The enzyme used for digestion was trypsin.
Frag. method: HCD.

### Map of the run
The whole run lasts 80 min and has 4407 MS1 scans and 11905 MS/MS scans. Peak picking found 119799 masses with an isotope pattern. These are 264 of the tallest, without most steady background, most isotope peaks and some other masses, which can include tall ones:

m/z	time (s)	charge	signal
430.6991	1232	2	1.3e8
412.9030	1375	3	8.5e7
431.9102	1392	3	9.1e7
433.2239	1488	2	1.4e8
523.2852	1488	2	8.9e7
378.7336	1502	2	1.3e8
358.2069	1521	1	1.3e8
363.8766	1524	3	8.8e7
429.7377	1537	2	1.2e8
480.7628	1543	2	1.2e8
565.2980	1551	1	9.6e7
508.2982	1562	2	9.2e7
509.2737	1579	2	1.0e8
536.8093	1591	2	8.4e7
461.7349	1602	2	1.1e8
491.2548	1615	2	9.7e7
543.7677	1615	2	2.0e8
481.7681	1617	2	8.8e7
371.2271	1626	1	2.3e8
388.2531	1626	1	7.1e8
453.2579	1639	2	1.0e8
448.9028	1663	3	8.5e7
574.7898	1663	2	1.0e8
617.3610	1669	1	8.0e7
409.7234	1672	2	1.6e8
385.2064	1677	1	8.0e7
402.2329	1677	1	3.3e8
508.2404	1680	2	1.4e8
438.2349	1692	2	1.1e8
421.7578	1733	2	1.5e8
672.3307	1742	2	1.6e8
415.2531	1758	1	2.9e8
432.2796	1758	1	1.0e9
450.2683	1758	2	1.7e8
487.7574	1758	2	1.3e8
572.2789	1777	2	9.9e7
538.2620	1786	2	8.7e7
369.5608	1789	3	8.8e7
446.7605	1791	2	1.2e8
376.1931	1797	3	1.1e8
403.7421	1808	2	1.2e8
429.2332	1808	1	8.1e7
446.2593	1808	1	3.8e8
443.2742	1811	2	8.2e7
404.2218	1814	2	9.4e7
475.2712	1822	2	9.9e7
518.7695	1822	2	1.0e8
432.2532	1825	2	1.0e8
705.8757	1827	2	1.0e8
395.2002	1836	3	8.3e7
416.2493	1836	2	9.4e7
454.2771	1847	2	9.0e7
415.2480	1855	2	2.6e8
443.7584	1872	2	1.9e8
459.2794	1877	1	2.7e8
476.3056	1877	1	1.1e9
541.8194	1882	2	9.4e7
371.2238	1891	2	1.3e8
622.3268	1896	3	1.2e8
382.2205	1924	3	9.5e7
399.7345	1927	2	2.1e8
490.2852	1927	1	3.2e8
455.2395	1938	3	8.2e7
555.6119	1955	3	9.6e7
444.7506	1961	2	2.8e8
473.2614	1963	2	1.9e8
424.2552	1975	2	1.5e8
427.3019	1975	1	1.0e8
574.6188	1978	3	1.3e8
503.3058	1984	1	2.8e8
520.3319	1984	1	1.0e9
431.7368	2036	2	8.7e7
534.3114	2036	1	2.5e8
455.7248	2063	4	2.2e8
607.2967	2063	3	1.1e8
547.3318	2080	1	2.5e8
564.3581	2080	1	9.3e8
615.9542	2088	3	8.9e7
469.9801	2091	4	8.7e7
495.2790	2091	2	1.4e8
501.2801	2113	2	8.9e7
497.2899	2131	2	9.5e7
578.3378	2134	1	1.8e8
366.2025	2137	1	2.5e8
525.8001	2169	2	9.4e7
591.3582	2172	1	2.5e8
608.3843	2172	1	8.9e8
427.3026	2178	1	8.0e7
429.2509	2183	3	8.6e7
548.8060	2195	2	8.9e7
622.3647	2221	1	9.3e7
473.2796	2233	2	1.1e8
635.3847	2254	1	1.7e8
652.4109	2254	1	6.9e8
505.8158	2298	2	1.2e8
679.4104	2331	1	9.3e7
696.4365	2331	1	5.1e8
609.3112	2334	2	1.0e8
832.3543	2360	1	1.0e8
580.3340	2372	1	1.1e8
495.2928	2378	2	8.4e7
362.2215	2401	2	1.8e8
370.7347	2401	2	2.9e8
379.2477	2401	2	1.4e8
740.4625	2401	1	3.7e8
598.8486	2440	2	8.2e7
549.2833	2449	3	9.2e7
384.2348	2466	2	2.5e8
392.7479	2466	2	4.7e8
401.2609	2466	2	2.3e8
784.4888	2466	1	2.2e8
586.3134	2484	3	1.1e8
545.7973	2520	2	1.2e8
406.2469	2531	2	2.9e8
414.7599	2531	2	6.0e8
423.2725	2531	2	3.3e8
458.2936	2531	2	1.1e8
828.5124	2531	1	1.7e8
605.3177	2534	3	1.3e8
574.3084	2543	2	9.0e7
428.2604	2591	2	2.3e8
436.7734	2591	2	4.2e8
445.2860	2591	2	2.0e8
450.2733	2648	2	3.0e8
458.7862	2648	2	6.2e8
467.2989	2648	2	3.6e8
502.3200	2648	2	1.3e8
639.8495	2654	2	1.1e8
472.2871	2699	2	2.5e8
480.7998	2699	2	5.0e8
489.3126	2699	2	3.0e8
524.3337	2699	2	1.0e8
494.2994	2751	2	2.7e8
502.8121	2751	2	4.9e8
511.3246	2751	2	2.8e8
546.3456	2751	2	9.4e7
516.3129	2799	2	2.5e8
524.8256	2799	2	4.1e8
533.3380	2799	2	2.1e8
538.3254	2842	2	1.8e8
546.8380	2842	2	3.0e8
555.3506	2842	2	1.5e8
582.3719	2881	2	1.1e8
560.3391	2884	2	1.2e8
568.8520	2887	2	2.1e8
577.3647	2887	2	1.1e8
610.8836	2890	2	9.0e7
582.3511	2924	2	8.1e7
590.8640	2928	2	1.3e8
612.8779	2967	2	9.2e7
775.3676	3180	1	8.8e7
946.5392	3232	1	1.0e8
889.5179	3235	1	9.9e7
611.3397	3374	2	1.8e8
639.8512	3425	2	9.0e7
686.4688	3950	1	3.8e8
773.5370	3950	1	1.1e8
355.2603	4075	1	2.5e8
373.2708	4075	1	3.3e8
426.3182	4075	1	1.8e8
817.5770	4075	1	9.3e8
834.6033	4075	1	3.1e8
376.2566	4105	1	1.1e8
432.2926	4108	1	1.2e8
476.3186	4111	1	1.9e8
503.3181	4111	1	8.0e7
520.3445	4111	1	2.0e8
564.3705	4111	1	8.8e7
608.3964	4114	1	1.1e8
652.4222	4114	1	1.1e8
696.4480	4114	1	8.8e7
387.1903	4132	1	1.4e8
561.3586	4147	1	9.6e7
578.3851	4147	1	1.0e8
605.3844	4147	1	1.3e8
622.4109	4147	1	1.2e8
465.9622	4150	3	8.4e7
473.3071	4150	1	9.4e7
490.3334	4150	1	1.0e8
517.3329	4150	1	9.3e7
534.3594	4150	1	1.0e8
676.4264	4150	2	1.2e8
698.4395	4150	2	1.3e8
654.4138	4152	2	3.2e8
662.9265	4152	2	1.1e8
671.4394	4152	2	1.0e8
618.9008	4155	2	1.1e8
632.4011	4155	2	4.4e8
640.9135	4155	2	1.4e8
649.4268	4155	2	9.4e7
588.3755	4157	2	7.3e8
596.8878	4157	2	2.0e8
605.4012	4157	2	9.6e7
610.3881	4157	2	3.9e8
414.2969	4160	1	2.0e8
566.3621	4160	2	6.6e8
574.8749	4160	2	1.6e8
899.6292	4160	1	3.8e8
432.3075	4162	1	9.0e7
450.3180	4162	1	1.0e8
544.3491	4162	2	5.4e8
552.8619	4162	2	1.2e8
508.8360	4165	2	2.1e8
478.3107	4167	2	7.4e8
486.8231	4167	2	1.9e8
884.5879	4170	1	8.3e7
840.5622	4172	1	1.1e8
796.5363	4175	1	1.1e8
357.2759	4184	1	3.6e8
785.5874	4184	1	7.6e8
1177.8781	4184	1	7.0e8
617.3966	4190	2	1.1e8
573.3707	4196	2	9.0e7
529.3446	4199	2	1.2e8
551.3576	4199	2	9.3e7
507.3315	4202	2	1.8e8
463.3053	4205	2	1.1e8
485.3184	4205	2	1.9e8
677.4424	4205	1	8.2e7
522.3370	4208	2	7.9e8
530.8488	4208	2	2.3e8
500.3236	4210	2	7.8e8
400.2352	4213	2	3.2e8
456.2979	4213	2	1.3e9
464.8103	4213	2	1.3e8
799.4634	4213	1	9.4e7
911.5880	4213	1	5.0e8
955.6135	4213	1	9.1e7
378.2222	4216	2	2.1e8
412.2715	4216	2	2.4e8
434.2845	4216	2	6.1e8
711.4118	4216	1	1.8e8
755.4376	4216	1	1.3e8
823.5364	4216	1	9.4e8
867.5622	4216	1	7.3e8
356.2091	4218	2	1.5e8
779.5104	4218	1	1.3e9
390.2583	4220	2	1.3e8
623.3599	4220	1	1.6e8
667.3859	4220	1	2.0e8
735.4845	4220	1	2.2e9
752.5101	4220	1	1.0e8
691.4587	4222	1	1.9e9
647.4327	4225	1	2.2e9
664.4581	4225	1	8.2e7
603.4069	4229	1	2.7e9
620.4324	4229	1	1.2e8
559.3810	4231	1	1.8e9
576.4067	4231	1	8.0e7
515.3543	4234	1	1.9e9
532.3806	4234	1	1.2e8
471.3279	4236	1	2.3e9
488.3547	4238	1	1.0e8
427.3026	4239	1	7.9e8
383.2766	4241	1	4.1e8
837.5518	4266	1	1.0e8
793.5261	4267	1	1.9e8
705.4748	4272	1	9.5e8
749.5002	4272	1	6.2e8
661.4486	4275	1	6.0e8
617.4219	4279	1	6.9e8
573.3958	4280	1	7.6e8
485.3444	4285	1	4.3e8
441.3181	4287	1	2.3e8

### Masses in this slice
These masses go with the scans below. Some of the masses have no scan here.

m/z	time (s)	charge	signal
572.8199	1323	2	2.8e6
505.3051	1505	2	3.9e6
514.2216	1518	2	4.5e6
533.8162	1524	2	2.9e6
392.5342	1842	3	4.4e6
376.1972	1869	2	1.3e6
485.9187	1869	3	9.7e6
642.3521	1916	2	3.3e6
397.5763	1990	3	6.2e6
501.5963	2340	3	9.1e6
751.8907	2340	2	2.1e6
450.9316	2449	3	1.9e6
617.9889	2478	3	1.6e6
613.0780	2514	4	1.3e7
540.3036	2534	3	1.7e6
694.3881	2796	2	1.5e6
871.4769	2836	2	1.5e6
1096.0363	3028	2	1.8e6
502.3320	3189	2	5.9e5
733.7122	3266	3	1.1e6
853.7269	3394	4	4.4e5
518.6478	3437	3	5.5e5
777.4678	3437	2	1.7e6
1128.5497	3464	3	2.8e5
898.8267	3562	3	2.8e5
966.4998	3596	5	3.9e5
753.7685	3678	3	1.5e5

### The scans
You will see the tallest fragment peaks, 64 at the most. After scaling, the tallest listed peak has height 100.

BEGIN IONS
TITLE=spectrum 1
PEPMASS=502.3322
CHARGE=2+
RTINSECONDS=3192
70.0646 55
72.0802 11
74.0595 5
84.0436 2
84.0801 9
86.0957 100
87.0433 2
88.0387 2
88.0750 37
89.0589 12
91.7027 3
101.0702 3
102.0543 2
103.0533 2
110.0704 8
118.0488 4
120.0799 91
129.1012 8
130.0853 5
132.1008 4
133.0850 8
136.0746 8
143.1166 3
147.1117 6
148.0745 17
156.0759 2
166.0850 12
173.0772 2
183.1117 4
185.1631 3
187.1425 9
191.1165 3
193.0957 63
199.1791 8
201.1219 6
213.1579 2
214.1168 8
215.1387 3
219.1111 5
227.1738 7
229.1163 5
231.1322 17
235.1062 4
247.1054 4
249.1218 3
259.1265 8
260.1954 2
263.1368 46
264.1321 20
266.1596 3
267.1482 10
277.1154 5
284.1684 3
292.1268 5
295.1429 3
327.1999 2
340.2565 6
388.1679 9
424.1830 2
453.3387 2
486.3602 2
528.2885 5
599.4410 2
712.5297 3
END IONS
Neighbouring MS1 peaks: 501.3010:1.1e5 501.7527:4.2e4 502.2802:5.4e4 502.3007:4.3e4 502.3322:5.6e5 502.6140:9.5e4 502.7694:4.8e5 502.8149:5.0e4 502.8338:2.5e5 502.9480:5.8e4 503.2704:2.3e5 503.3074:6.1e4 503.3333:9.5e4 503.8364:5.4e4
Match: [+57.0215]-YALLLLLK
Confidence: weak
Alternatives: [+57.0215]-YAILLLLK (very weak)
Ion assignments (top candidate):
immonium K-NH3 84.0801
immonium L/I 86.0957
y1-H2O 129.1012
y1-NH3 130.0853
immonium Y 136.0746
y1 147.1117
a1 193.0957
y2 260.1954
a2 264.1321
b2 292.1268
LLL internal 340.2565
LLLL internal 453.3387
y4 486.3602
y5 599.4410
y6 712.5297

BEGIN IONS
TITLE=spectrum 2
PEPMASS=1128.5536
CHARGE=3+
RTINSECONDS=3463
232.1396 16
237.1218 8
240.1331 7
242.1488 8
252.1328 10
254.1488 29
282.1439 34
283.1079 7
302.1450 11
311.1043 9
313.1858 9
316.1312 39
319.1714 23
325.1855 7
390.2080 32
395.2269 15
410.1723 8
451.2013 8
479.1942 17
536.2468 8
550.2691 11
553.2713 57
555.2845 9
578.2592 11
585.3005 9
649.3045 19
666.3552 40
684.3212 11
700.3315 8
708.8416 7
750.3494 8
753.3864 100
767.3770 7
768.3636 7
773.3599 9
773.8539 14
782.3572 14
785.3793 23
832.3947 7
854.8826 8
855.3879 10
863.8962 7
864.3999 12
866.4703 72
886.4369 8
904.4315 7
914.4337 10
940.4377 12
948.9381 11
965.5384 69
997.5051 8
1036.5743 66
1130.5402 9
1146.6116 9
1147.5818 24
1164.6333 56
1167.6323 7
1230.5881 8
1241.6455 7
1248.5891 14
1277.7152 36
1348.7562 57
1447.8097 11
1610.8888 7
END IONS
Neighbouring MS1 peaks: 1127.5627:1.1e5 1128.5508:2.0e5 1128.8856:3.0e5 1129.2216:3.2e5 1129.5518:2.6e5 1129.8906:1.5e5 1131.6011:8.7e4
Match: unassigned

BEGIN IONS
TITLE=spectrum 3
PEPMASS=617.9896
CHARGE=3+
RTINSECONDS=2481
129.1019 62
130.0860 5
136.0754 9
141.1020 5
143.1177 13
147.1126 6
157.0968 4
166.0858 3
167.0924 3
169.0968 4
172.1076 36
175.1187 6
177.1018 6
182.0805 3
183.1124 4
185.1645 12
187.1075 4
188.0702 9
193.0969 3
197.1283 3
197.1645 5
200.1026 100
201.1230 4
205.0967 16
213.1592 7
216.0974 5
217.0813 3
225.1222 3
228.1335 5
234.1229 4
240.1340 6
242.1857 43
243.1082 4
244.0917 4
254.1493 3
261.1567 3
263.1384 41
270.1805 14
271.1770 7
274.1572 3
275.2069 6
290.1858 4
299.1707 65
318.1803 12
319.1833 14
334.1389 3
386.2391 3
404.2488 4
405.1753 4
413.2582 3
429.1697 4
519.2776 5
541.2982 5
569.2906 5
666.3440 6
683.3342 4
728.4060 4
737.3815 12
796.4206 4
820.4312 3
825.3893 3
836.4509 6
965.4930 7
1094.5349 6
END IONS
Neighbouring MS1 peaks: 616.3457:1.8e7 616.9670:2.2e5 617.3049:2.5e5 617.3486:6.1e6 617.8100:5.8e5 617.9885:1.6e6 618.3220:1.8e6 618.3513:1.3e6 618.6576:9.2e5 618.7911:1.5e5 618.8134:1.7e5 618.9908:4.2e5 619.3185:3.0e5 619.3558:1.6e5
Match: [+57.0215]-VLVGANFEEVAFDEKK
Confidence: strong
Ion assignments:
a1 129.1019
y1-NH3 130.0860
y1 147.1126
b1 157.0968
VGA internal 228.1335
a2 242.1857
GAN internal 243.1082
b2 270.1805
y2 275.2069
VAF internal 318.1803
AFD internal 334.1389
y3-H2O 386.2391
y3 404.2488
y4 519.2776
y5 666.3440
y6 737.3815
y7 836.4509
y8 965.4930
y9 1094.5349

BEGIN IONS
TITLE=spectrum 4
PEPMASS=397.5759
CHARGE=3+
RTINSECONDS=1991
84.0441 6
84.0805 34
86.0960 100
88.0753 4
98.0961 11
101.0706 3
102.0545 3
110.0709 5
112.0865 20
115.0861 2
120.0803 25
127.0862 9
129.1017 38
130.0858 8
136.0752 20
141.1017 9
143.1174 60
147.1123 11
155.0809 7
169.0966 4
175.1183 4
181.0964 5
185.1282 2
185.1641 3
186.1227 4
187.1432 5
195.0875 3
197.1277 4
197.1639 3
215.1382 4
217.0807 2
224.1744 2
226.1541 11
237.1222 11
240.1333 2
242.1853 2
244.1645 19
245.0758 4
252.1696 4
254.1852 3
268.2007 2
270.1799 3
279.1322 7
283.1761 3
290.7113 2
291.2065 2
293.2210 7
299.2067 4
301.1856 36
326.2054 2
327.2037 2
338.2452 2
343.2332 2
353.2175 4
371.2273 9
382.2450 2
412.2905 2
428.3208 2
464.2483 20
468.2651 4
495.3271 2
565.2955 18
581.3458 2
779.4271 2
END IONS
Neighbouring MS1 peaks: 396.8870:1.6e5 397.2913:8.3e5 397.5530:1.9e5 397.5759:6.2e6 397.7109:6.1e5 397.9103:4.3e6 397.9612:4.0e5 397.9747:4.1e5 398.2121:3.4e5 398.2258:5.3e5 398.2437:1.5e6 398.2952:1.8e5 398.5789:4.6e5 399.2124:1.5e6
Match: [+57.0215]-IKLTITYGPK
Confidence: moderate
Ion assignments:
immonium K-NH3 84.0805
immonium L/I 86.0960
GP-CO internal 127.0862
y1-H2O 129.1017
y1-NH3 130.0858
immonium Y 136.0752
b2-H2O^2 141.1017
a1 143.1174
y1 147.1123
GP internal 155.0809
LT-CO internal 187.1432
LT-H2O internal 197.1277
LT internal 215.1382
y2-H2O 226.1541
KL internal 242.1853
y2 244.1645
y3-H2O 283.1761
b2 299.2067
y3 301.1856
KLT internal 343.2332
b3 412.2905
y4 464.2483
b4-H2O 495.3271
y5 565.2955
y7 779.4271

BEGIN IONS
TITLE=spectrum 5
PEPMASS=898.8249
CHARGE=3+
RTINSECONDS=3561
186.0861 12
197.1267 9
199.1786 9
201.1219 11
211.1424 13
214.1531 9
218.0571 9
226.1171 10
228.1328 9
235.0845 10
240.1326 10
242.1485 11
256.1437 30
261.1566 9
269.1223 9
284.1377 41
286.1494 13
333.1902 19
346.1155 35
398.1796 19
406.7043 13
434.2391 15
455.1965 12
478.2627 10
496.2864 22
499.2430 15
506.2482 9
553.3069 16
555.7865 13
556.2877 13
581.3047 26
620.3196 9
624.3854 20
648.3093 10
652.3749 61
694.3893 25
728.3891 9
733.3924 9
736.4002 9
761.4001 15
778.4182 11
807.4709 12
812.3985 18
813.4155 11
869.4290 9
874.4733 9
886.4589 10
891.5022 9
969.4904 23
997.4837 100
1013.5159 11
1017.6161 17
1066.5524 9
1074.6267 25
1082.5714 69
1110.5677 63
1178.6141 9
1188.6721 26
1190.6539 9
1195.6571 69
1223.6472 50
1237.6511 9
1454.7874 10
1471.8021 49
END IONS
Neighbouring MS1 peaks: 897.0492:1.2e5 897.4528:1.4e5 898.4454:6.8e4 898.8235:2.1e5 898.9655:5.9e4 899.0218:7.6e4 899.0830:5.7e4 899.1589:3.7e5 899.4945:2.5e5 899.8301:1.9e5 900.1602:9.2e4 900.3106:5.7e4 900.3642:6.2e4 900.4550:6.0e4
Match: REPIGVC[+57.0215]GQIIPWNGPLIIFTWK
Confidence: very strong
Ion assignments:
GQ internal 186.0861
PI internal 211.1424
QI-CO internal 214.1531
C[+57.0215]G internal 218.0571
b4-NH3^2 240.1326
QI internal 242.1485
PW-CO internal 256.1437
IF internal 261.1566
b2-NH3 269.1223
PW internal 284.1377
b2 286.1494
y2 333.1902
C[+57.0215]GQ internal 346.1155
PWN internal 398.1796
b7^2 406.7043
y3 434.2391
b4 496.2864
b9^2 499.2430
b5 553.3069
b10^2 555.7865
b10^2 13C 556.2877
y4 581.3047
b6 652.3749
y5 694.3893
y12^2 736.4002
y6 807.4709
b7 812.3985
b8 869.4290
a9 969.4904
b9 997.4837
y8 1017.6161
y9 1074.6267
a10 1082.5714
b10 1110.5677
y10 1188.6721
a11 1195.6571
b11 1223.6472
y12-NH3 1454.7874
y12 1471.8021

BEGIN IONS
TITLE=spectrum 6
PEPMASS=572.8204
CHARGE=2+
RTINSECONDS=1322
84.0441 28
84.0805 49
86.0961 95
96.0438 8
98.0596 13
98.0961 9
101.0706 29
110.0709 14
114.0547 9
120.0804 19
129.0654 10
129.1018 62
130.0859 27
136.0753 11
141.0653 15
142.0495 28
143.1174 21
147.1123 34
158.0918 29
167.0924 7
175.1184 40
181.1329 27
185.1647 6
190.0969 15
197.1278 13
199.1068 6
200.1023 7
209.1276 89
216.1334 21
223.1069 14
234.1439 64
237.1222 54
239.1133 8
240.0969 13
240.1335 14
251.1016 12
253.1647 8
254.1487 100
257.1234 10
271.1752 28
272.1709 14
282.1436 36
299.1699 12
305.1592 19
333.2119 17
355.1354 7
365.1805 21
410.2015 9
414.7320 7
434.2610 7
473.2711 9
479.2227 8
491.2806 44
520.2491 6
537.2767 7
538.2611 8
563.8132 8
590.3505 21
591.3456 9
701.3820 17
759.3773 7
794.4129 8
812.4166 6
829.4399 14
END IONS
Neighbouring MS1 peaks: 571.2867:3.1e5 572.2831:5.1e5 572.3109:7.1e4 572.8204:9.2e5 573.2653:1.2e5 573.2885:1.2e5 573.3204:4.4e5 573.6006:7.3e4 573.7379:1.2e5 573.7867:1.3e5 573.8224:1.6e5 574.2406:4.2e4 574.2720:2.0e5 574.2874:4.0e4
Match: [+57.0215]-QLQQVGTVSK
Confidence: weak
Ion assignments:
immonium Q-NH3 84.0441
immonium K-NH3 84.0805
immonium L/I 86.0961
immonium Q 101.0706
y1-H2O 129.1018
y1-NH3 130.0859
y1 147.1123
a1 158.0918
y2-H2O 216.1334
y2 234.1439
a2 271.1752
b2-NH3 282.1436
b2 299.1699
y3 333.2119
b3-NH3 410.2015
y8-H2O^2 414.7320
y4 434.2610
y5-H2O 473.2711
y5 491.2806
b4-H2O 537.2767
b4-NH3 538.2611
parent-H2O^2 563.8132
y6 590.3505
y7-NH3 701.3820
b7-H2O 794.4129
b7 812.4166
y8-NH3 829.4399

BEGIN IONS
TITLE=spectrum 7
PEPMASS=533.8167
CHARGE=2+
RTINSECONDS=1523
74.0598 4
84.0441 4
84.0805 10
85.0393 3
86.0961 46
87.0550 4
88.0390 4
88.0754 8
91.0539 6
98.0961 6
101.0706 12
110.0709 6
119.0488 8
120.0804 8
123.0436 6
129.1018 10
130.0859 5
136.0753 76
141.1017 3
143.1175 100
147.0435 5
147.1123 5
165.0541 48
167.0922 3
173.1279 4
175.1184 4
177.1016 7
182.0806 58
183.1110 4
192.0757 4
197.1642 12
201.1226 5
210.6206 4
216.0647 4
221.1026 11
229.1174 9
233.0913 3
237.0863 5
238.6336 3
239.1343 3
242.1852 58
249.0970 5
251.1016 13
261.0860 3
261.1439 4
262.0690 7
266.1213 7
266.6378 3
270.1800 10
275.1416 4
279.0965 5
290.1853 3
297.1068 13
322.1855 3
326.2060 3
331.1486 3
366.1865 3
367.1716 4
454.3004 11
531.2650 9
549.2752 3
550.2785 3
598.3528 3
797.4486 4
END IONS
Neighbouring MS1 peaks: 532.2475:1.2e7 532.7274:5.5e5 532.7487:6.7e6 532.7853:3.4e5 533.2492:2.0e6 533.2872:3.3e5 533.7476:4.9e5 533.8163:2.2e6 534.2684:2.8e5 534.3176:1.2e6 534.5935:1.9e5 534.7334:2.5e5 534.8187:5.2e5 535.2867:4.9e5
Match: unidentified

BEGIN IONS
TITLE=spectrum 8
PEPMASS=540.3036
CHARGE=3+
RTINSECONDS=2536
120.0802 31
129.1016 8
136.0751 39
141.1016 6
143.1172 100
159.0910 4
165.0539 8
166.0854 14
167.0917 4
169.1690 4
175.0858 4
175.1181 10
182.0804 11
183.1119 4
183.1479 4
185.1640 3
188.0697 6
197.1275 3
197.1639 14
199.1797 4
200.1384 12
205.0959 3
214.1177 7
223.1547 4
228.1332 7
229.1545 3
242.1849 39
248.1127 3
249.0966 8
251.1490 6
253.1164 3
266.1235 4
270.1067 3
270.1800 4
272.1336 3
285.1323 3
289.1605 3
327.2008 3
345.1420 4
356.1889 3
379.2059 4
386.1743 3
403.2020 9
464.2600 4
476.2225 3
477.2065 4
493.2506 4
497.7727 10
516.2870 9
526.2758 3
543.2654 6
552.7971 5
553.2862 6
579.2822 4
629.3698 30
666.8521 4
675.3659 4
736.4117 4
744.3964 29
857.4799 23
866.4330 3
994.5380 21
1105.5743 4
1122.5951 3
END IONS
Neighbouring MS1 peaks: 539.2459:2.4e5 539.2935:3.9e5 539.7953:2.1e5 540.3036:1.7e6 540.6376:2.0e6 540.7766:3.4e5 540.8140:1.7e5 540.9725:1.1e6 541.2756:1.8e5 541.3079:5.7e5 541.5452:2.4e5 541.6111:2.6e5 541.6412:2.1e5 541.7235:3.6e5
Match: [+57.0215]-LVNLQHLDLLNNR
Confidence: moderate
Ion assignments:
a1 143.1172
y1 175.1181
NL-CO internal 200.1384
VN internal 214.1177
HL-CO internal 223.1547
NL internal 228.1332
a2 242.1849
HL internal 251.1490
QH internal 266.1235
b2 270.1800
y2-NH3 272.1336
y2 289.1605
VNL internal 327.2008
NLQ internal 356.1889
LQH internal 379.2059
y3-NH3 386.1743
y3 403.2020
NLQH internal 493.2506
y8^2 497.7727
y4 516.2870
y9-H2O^2 552.7971
y9-NH3^2 553.2862
y5 629.3698
y11-NH3^2 666.8521
y11^2 675.3659
y6 744.3964
y7 857.4799
y8 994.5380
y9-NH3 1105.5743
y9 1122.5951

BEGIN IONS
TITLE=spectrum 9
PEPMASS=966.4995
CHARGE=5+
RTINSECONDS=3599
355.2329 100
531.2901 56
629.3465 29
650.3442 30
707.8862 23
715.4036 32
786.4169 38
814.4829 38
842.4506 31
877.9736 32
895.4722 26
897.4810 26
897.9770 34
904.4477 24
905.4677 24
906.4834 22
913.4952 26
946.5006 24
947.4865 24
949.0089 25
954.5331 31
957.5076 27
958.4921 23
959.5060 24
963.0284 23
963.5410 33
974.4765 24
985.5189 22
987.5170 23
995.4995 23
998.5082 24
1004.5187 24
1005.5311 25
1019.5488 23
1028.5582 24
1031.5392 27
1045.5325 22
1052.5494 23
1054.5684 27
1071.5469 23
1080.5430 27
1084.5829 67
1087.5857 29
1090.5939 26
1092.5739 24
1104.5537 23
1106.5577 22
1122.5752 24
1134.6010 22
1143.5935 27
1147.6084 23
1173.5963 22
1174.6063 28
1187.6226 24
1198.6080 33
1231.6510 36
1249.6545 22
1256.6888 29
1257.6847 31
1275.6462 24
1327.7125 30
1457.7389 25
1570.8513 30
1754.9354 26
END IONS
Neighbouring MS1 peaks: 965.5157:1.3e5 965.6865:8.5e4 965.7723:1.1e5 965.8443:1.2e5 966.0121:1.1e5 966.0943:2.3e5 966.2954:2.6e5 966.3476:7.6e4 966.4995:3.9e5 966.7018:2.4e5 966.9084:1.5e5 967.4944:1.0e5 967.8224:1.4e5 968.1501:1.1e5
Match: no peptide assigned

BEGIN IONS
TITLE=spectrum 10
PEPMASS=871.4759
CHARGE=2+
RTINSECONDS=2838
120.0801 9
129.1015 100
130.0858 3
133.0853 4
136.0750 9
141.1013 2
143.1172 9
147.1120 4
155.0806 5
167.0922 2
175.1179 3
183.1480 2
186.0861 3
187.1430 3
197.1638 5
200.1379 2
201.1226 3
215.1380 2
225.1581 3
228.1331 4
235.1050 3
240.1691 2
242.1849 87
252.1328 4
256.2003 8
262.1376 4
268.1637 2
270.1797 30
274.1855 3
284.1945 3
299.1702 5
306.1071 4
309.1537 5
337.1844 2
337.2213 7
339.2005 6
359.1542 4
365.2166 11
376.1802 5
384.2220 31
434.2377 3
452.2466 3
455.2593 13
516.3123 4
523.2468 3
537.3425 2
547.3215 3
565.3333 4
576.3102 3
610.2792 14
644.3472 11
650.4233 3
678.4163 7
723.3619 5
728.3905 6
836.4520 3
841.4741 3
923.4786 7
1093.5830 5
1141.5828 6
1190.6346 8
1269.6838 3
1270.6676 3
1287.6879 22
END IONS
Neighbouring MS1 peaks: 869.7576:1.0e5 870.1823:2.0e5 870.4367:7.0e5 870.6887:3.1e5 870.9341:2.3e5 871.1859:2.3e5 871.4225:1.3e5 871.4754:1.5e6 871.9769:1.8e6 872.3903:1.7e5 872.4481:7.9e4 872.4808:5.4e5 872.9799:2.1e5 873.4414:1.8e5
Match: [+57.0215]-VLNAPPGISLISFNDK
Confidence: moderate
Ion assignments:
immonium F 120.0801
a1 129.1015
y1-NH3 130.0858
y1 147.1120
PG internal 155.0806
NA internal 186.0861
LN-CO internal 200.1379
IS internal 201.1226
LN internal 228.1331
SF internal 235.1050
a2 242.1849
PPG internal 252.1328
y2 262.1376
PGI internal 268.1637
b2 270.1797
LNA internal 299.1702
y3-NH3 359.1542
PPGI internal 365.2166
y3 376.1802
b3 384.2220
PPGIS internal 452.2466
b4 455.2593
y4 523.2468
PPGISL internal 565.3333
y5 610.2792
y12^2 644.3472
y6 723.3619
y7 836.4520
y8 923.4786
y10 1093.5830
y11 1190.6346
y12-H2O 1269.6838
y12-NH3 1270.6676
y12 1287.6879

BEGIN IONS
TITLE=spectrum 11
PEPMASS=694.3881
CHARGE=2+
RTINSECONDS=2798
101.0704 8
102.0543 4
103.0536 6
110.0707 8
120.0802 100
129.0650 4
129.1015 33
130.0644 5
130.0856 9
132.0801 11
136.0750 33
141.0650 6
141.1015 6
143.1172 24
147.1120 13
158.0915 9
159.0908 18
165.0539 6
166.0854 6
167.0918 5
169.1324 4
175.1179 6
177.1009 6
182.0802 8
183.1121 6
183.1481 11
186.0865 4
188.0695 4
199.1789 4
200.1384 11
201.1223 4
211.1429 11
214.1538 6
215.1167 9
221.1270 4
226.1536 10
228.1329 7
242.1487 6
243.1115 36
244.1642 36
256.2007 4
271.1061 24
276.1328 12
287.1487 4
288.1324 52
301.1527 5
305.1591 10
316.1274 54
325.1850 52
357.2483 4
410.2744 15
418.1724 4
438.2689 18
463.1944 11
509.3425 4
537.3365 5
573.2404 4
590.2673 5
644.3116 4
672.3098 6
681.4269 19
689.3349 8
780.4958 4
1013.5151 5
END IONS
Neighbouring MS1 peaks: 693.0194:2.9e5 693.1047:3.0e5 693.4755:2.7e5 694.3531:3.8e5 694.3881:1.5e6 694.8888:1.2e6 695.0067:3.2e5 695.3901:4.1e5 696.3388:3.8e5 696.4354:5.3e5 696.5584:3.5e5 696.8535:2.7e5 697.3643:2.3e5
Match: [+57.0215]-QFFQVPLNIPK
Confidence: very weak
Ion assignments:
immonium Q 101.0704
immonium F 120.0802
y1-H2O 129.1015
y1-NH3 130.0856
y1 147.1120
a1 158.0915
b1 186.0865
y2-H2O 226.1536
y2 244.1642
a2 305.1591
b2-NH3 316.1274
QVP internal 325.1850
y3 357.2483
QVPL internal 438.2689
b3-NH3 463.1944
b4-H2O 590.2673
y6 681.4269
b5-H2O 689.3349
y7 780.4958
b8-H2O 1013.5151

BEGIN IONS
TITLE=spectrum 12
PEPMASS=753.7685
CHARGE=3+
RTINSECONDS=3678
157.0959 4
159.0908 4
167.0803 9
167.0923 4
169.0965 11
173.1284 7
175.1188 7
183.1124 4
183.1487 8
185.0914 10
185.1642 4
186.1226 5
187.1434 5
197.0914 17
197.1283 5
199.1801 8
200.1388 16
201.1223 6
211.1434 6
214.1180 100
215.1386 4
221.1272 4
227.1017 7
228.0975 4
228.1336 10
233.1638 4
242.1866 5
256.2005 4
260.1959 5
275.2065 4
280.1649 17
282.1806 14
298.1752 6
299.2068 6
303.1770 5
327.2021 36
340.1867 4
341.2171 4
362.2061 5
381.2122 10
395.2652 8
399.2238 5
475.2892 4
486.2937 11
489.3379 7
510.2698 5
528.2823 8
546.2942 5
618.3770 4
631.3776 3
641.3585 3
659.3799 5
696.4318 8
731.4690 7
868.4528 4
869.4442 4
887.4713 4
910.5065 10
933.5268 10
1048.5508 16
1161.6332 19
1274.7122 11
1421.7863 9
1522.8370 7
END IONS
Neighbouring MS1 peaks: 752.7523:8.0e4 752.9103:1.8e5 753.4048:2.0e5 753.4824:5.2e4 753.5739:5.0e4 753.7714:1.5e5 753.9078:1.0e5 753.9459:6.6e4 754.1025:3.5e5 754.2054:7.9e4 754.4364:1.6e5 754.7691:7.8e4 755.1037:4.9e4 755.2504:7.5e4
Match: VNIIPSLTFLLDSDLETLKK
Confidence: very strong
Ion assignments:
PS-CO internal 157.0959
PS-H2O internal 167.0803
SL-CO internal 173.1284
SL-H2O internal 183.1124
IP-CO internal 183.1487
PS internal 185.0914
a2 186.1226
LT-CO internal 187.1434
b2-NH3 197.0914
LT-H2O internal 197.1283
NI-CO internal 200.1388
SL internal 201.1223
IP internal 211.1434
b2 214.1180
LT internal 215.1386
NI internal 228.1336
LK internal 242.1866
y2 275.2065
IPS-H2O internal 280.1649
IPS internal 298.1752
a3 299.2068
b3 327.2021
NII internal 341.2171
LTF internal 362.2061
PSLT internal 399.2238
LTFL internal 475.2892
y4 489.3379
PSLTF internal 546.2942
y5 618.3770
PSLTFL internal 659.3799
y6 731.4690
y16^2 910.5065
y8 933.5268
y9 1048.5508
y10 1161.6332
y11 1274.7122
y12 1421.7863
y13 1522.8370

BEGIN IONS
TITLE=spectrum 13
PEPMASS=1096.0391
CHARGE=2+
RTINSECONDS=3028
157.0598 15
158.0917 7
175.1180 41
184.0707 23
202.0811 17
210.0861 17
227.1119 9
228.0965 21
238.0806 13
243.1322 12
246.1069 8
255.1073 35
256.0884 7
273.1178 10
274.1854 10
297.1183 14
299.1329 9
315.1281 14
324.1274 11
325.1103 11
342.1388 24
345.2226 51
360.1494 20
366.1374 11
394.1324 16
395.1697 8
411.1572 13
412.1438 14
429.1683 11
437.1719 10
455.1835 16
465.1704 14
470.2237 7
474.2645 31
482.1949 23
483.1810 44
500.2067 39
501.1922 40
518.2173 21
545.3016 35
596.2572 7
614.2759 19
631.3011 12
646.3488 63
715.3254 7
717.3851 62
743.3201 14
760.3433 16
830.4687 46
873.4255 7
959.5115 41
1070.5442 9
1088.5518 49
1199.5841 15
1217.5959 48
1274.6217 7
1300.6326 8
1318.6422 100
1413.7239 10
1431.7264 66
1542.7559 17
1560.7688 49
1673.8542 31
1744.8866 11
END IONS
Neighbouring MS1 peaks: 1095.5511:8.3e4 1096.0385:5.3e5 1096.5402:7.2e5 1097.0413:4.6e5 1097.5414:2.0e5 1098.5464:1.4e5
Match: [+57.0215]-GSASSALELTEEELATAEAVR
Confidence: very weak
Ion assignments:
y1-NH3 158.0917
y1 175.1180
b2-H2O 184.0707
b2 202.0811
SAS-H2O internal 228.0965
LE internal 243.1322
SAS internal 246.1069
b3-H2O 255.1073
b3 273.1178
y2 274.1854
b4-H2O 342.1388
y3 345.2226
b4 360.1494
b5-H2O 429.1683
y4 474.2645
b6-H2O 500.2067
b6 518.2173
y5 545.3016
b7 631.3011
y6 646.3488
y7 717.3851
b8 760.3433
y8 830.4687
b9 873.4255
y9 959.5115
y10-H2O 1070.5442
y10 1088.5518
y11-H2O 1199.5841
y11 1217.5959
y12-H2O 1300.6326
y12 1318.6422
y13-H2O 1413.7239
y13 1431.7264
y14-H2O 1542.7559
y14 1560.7688
y15 1673.8542
y16 1744.8866

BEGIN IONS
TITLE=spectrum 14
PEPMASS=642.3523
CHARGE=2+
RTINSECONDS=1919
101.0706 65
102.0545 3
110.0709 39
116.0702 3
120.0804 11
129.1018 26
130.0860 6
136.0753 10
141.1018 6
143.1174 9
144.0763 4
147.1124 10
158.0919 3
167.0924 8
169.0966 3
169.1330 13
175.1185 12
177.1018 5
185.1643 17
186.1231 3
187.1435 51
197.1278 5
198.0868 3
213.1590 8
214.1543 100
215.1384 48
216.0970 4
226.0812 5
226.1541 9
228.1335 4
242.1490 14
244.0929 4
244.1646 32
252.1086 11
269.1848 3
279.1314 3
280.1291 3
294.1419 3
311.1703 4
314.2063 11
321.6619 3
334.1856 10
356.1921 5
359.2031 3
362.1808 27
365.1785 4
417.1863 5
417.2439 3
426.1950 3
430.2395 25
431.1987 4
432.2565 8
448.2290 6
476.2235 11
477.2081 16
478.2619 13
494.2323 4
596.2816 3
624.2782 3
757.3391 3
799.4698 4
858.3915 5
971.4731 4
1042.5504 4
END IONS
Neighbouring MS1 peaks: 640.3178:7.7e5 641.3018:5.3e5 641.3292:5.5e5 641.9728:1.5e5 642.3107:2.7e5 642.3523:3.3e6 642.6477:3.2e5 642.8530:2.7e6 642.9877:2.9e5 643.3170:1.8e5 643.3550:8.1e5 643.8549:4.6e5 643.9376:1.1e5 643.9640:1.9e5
Match: [+57.0215]-ALNEGGLQSIPK
Confidence: weak
Ion assignments:
a1 101.0706
immonium E 102.0545
y1-H2O 129.1018
y1-NH3 130.0860
y1 147.1124
a2 214.1543
EGG-H2O internal 226.0812
y2-H2O 226.1541
GGL internal 228.1335
b2 242.1490
EGG internal 244.0929
y2 244.1646
b3 356.1921
y8 799.4698
y10 1042.5504

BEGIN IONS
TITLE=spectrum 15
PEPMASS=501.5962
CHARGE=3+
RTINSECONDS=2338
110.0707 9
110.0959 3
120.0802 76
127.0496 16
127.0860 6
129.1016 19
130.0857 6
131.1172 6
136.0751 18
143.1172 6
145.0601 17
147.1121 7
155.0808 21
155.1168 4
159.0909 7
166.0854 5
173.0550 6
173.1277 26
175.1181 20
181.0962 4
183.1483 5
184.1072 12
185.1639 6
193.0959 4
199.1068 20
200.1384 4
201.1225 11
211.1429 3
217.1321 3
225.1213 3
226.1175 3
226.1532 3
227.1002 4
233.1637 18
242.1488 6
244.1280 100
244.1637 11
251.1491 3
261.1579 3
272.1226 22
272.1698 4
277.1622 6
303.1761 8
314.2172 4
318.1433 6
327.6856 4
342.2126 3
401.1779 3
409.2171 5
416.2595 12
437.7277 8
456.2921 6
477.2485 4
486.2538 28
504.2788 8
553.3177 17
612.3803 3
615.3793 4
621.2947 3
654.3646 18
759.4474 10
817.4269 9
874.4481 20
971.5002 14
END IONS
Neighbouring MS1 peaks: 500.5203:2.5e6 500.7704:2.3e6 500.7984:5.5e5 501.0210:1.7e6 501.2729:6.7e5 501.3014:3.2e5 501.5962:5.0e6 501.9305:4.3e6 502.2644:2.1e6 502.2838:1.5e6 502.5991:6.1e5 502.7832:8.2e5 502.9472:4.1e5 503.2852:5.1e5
Match: [+57.0215]-DVLFPGYTHLQR
Confidence: strong
Ion assignments:
immonium H 110.0707
immonium F 120.0802
PG-CO internal 127.0860
immonium Y 136.0751
a1 145.0601
PG internal 155.0808
b1 173.0550
y1 175.1181
LF-CO internal 233.1637
LQ internal 242.1488
a2 244.1280
HL internal 251.1491
LF internal 261.1579
b2 272.1226
y4^2 277.1622
y2 303.1761
PGY internal 318.1433
y5^2 327.6856
y6^2 409.2171
y3 416.2595
y7^2 437.7277
y8-H2O^2 477.2485
y8^2 486.2538
y4 553.3177
y5 654.3646
y6 817.4269
y7 874.4481
y8 971.5002

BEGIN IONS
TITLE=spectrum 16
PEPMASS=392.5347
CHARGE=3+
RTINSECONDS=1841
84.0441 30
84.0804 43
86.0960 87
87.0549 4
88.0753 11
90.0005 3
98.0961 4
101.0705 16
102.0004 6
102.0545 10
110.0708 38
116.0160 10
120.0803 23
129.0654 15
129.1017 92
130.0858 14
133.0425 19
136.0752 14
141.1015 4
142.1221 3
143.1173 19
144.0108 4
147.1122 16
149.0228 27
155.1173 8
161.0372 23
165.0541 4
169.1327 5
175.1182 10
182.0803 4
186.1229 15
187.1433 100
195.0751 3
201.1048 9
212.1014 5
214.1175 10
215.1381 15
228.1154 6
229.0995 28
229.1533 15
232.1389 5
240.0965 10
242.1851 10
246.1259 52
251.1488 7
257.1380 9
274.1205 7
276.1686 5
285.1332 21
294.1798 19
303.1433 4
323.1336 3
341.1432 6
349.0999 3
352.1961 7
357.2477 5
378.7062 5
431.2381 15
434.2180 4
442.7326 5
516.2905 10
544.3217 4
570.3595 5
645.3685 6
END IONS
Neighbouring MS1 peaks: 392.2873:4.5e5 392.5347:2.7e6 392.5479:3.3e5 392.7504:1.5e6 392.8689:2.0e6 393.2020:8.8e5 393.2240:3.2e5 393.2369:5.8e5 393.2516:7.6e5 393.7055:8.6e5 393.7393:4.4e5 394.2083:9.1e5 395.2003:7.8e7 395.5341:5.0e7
Match: C[+57.0215]IEQTLHFK
Confidence: strong
Ion assignments:
immonium E-H2O 84.0441
immonium K-NH3 84.0804
immonium L/I 86.0960
immonium Q 101.0705
immonium E 102.0545
immonium H 110.0708
immonium F 120.0803
y1-H2O 129.1017
y1-NH3 130.0858
a1 133.0425
y1 147.1122
a2 246.1259
b2 274.1205
y2-H2O 276.1686
y2 294.1798
TLH internal 352.1961
y6-NH3^2 378.7062
y3 431.2381
y7-H2O^2 442.7326
y4 544.3217
y5 645.3685

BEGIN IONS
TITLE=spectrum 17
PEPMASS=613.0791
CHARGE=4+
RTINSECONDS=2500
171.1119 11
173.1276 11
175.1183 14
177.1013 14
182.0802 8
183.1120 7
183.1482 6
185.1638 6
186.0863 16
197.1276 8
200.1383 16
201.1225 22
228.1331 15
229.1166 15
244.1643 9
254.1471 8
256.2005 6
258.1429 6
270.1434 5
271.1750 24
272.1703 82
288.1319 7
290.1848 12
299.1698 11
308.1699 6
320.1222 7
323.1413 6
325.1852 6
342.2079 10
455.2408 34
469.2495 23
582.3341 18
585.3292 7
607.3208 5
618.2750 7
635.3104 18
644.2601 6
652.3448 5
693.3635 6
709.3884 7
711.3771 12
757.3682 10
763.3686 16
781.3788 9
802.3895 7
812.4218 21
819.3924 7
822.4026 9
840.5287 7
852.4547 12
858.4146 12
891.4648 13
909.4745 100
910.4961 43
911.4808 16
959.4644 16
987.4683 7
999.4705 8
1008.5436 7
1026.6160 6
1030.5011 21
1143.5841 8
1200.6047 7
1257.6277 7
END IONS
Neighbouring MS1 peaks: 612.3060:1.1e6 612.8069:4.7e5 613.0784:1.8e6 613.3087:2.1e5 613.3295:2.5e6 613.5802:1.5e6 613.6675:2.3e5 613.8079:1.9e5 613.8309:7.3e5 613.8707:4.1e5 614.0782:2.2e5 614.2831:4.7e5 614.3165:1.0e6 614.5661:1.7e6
Match: AGGLATTGDKDILDIVPTEIH[+57.0215]QK
Confidence: weak
Ion assignments:
b3 186.0863
GGL internal 228.1331
y2-NH3 258.1429
a4 271.1750
b4 299.1698
y7^2 455.2408
y3 469.2495
y4 582.3341
b13^2 607.3208
PTEIH[+57.0215] internal 635.3104
y5-H2O 693.3635
y5 711.3771
PTEIH[+57.0215]Q internal 763.3686
y6 812.4218
y7-H2O 891.4648
y7 909.4745
b11 987.4683
y8 1008.5436
b22-NH3^2 1143.5841

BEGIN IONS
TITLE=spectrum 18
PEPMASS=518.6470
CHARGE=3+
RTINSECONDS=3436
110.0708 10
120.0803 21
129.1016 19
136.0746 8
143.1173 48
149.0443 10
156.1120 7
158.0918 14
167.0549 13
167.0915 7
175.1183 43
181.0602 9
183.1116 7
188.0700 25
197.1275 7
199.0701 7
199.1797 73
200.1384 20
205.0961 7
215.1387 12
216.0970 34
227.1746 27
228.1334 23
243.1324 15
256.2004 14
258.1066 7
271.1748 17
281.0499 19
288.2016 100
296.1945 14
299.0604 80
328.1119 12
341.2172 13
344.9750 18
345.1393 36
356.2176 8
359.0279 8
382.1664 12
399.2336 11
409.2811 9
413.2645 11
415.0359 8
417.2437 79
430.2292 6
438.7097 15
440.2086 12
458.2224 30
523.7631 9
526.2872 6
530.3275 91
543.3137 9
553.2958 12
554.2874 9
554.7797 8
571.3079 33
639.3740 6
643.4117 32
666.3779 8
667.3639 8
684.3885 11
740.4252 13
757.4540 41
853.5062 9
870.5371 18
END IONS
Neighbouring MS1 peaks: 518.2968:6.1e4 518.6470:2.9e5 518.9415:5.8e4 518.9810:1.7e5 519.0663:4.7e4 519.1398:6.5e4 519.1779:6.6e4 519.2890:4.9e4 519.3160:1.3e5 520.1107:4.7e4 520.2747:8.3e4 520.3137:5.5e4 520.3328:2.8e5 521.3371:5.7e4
Match: IISQEILNLIELR
Confidence: very strong
Ion assignments:
y1-NH3 158.0918
y1 175.1183
a2 199.1797
LN-CO internal 200.1384
EI-CO internal 215.1387
SQ internal 216.0970
b2 227.1746
LN internal 228.1334
EI internal 243.1324
QE internal 258.1066
y2-NH3 271.1748
y2 288.2016
b3-H2O 296.1945
ILN internal 341.2172
SQE internal 345.1393
EIL internal 356.2176
y3-H2O 399.2336
y3 417.2437
ISQE internal 458.2224
y4 530.3275
a5 543.3137
b5-H2O 553.2958
b5 571.3079
y5 643.4117
b6-H2O 666.3779
b6-NH3 667.3639
b6 684.3885
y6-NH3 740.4252
y6 757.4540
y7-NH3 853.5062
y7 870.5371

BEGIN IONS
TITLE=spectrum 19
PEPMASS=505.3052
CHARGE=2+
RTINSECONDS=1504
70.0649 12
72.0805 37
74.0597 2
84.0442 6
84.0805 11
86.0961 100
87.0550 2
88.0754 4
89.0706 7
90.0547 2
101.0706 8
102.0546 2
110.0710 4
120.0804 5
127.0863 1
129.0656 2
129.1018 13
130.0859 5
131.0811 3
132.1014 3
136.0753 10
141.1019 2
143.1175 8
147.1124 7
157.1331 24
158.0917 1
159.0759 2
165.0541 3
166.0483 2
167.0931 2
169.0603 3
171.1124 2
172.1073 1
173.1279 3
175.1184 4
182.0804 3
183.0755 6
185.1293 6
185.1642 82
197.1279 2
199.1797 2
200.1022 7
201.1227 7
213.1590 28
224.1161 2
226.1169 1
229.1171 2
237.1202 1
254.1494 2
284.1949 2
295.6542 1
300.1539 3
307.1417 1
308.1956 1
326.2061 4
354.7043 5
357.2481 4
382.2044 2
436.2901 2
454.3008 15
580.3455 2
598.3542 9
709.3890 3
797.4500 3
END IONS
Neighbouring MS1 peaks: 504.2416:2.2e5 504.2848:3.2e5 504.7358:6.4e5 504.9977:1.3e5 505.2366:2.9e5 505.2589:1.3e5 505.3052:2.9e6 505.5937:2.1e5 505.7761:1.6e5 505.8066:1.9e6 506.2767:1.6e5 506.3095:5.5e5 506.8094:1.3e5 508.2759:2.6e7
Match: LVAQGSPPLK
Confidence: very strong
Ion assignments:
immonium P 70.0649
immonium V 72.0805
immonium Q-NH3 84.0442
immonium K-NH3 84.0805
immonium L/I 86.0961
immonium Q 101.0706
y1-H2O 129.1018
y1-NH3 130.0859
VA-CO internal 143.1175
y1 147.1124
VA internal 171.1124
AQ-CO internal 172.1073
a2 185.1642
AQ internal 200.1022
b2 213.1590
b3 284.1949
PPL internal 308.1956
y7-H2O^2 354.7043
y3 357.2481
y4-H2O 436.2901
y4 454.3008
y6-H2O 580.3455
y6 598.3542
y7-NH3 709.3890
y8 797.4500

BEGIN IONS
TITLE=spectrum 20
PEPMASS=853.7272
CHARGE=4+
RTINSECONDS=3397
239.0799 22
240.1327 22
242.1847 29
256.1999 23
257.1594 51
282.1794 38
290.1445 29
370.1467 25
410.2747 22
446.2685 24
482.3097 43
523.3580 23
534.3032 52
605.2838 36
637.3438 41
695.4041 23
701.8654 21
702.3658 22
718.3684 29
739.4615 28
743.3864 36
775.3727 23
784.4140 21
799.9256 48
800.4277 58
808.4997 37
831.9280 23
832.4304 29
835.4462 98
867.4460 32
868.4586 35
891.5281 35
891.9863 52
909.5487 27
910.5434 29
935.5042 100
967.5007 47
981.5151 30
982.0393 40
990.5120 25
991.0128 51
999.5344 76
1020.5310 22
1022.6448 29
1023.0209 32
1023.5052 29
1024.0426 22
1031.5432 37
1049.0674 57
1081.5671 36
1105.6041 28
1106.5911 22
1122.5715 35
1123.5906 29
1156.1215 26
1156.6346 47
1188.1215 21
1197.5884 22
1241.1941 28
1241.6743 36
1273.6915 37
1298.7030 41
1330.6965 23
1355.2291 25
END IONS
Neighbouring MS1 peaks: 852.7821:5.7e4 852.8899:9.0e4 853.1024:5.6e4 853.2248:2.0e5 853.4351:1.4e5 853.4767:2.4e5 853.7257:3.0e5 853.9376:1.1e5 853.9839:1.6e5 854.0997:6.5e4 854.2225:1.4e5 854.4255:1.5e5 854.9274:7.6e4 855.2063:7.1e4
Match: QVPALKIDGITIVQSLAIM[+15.9949]EYLEETRPIPR selected as M+2
Confidence: strong
Ion assignments:
y4 482.3097
y10^2 637.3438
y11^2 701.8654
y11^2 13C 702.3658
y6 739.4615
y12-CH4SO^2 743.3864
y12^2 775.3727
y13-CH4SO^2 799.9256
y13-CH4SO^2 13C 800.4277
y13^2 831.9280
y13^2 13C 832.4304
y14-CH4SO^2 835.4462
y14^2 867.4460
y16-CH4SO^2 935.5042
y16^2 967.5007
y17-CH4SO^2 999.5344
y17-NH3^2 1023.0209
y17^2 1031.5432
y20^2 1188.1215
y10 1273.6915
y23-CH4SO^2 1298.7030
y23^2 1330.6965

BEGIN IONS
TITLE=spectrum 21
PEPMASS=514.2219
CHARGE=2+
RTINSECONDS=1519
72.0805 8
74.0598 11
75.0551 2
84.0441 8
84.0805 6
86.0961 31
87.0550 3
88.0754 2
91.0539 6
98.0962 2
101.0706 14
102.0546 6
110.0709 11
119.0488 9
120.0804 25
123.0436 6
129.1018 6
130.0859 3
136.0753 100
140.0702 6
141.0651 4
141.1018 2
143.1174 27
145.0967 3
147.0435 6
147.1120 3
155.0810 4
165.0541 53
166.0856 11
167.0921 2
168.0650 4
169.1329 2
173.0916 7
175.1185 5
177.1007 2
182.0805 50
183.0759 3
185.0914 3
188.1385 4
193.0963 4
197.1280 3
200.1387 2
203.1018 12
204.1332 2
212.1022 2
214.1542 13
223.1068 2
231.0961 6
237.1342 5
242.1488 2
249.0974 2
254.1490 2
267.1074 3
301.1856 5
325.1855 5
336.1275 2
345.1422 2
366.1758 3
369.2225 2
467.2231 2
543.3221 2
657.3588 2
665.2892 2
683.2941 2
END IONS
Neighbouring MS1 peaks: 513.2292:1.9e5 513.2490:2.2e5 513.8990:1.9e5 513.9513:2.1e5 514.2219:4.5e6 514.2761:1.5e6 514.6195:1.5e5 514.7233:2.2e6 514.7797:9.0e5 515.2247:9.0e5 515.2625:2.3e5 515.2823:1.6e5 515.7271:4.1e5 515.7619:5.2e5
Match: TEVHESYY
Confidence: weak
Ion assignments:
immonium V 72.0805
a1 74.0598
immonium E-H2O 84.0441
immonium E 102.0546
immonium H 110.0709
immonium Y 136.0753
y1 182.0805
a2 203.1018
b2 231.0961
y2 345.1422
EVH internal 366.1758
b4 467.2231
b6-H2O 665.2892
b6 683.2941

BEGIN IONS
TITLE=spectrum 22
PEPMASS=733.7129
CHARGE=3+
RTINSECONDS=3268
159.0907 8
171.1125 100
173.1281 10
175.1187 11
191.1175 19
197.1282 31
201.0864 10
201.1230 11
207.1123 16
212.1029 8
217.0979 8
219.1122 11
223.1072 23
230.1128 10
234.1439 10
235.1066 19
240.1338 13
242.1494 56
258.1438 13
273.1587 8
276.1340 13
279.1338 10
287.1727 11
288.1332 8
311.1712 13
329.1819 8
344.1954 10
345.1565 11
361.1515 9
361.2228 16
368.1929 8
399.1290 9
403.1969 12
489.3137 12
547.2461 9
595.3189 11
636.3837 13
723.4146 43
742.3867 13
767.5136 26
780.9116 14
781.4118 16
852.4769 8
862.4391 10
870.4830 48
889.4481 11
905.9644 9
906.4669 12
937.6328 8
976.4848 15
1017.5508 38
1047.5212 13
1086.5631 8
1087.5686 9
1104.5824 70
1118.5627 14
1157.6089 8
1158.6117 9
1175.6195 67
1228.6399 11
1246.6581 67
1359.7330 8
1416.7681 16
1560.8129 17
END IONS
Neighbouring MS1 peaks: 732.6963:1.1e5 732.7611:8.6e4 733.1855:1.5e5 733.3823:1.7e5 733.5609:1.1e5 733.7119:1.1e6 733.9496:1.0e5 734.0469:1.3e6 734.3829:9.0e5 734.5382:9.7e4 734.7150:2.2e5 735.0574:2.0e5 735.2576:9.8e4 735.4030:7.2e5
Match: IGAFSYGSGLAASFFSFRVSK
Confidence: very strong
Ion assignments:
b2 171.1125
AF-CO internal 191.1175
FS-CO internal 207.1123
AAS-H2O internal 212.1029
FS-H2O internal 217.0979
AF internal 219.1122
AAS internal 230.1128
y2 234.1439
FS internal 235.1066
SGL-H2O internal 240.1338
b3 242.1494
SGL internal 258.1438
GAF internal 276.1340
SGLA internal 329.1819
y4 489.3137
y5 636.3837
y6 723.4146
y15^2 780.9116
y15^2 13C 781.4118
y7-H2O 852.4769
y16^2 862.4391
y7 870.4830
y17^2 905.9644
y17^2 13C 906.4669
y8 1017.5508
y9-H2O 1086.5631
y9-H2O 13C 1087.5686
y9 1104.5824
y10-H2O 1157.6089
y10-H2O 13C 1158.6117
y10 1175.6195
y11-H2O 1228.6399
y11 1246.6581
y12 1359.7330
y13 1416.7681
y15 1560.8129

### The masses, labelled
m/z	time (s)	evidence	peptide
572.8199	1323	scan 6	[+57.0215]-QLQQVGTVSK (only a guess)
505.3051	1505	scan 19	LVAQGSPPLK
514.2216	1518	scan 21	TEVHESYY (only a guess)
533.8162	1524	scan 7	not assigned
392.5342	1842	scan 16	C[+57.0215]IEQTLHFK
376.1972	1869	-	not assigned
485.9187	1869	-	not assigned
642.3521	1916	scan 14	[+57.0215]-ALNEGGLQSIPK (only a guess)
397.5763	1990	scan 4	[+57.0215]-IKLTITYGPK (uncertain)
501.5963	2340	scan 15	[+57.0215]-DVLFPGYTHLQR
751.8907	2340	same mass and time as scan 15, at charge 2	[+57.0215]-DVLFPGYTHLQR
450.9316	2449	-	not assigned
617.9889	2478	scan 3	[+57.0215]-VLVGANFEEVAFDEKK
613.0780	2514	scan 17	AGGLATTGDKDILDIVPTEIH[+57.0215]QK (only a guess)
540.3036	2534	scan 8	[+57.0215]-LVNLQHLDLLNNR (uncertain)
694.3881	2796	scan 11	[+57.0215]-QFFQVPLNIPK (only a guess)
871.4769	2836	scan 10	[+57.0215]-VLNAPPGISLISFNDK (uncertain)
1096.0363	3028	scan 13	[+57.0215]-GSASSALELTEEELATAEAVR (only a guess)
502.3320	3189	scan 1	[+57.0215]-YALLLLLK (uncertain)
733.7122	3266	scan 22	IGAFSYGSGLAASFFSFRVSK
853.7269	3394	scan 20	QVPALKIDGITIVQSLAIM[+15.9949]EYLEETRPIPR selected as M+2
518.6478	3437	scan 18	IISQEILNLIELR
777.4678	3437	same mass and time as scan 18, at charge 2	IISQEILNLIELR
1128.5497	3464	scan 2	not assigned
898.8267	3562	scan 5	REPIGVC[+57.0215]GQIIPWNGPLIIFTWK
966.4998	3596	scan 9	not assigned
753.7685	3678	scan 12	VNIIPSLTFLLDSDLETLKK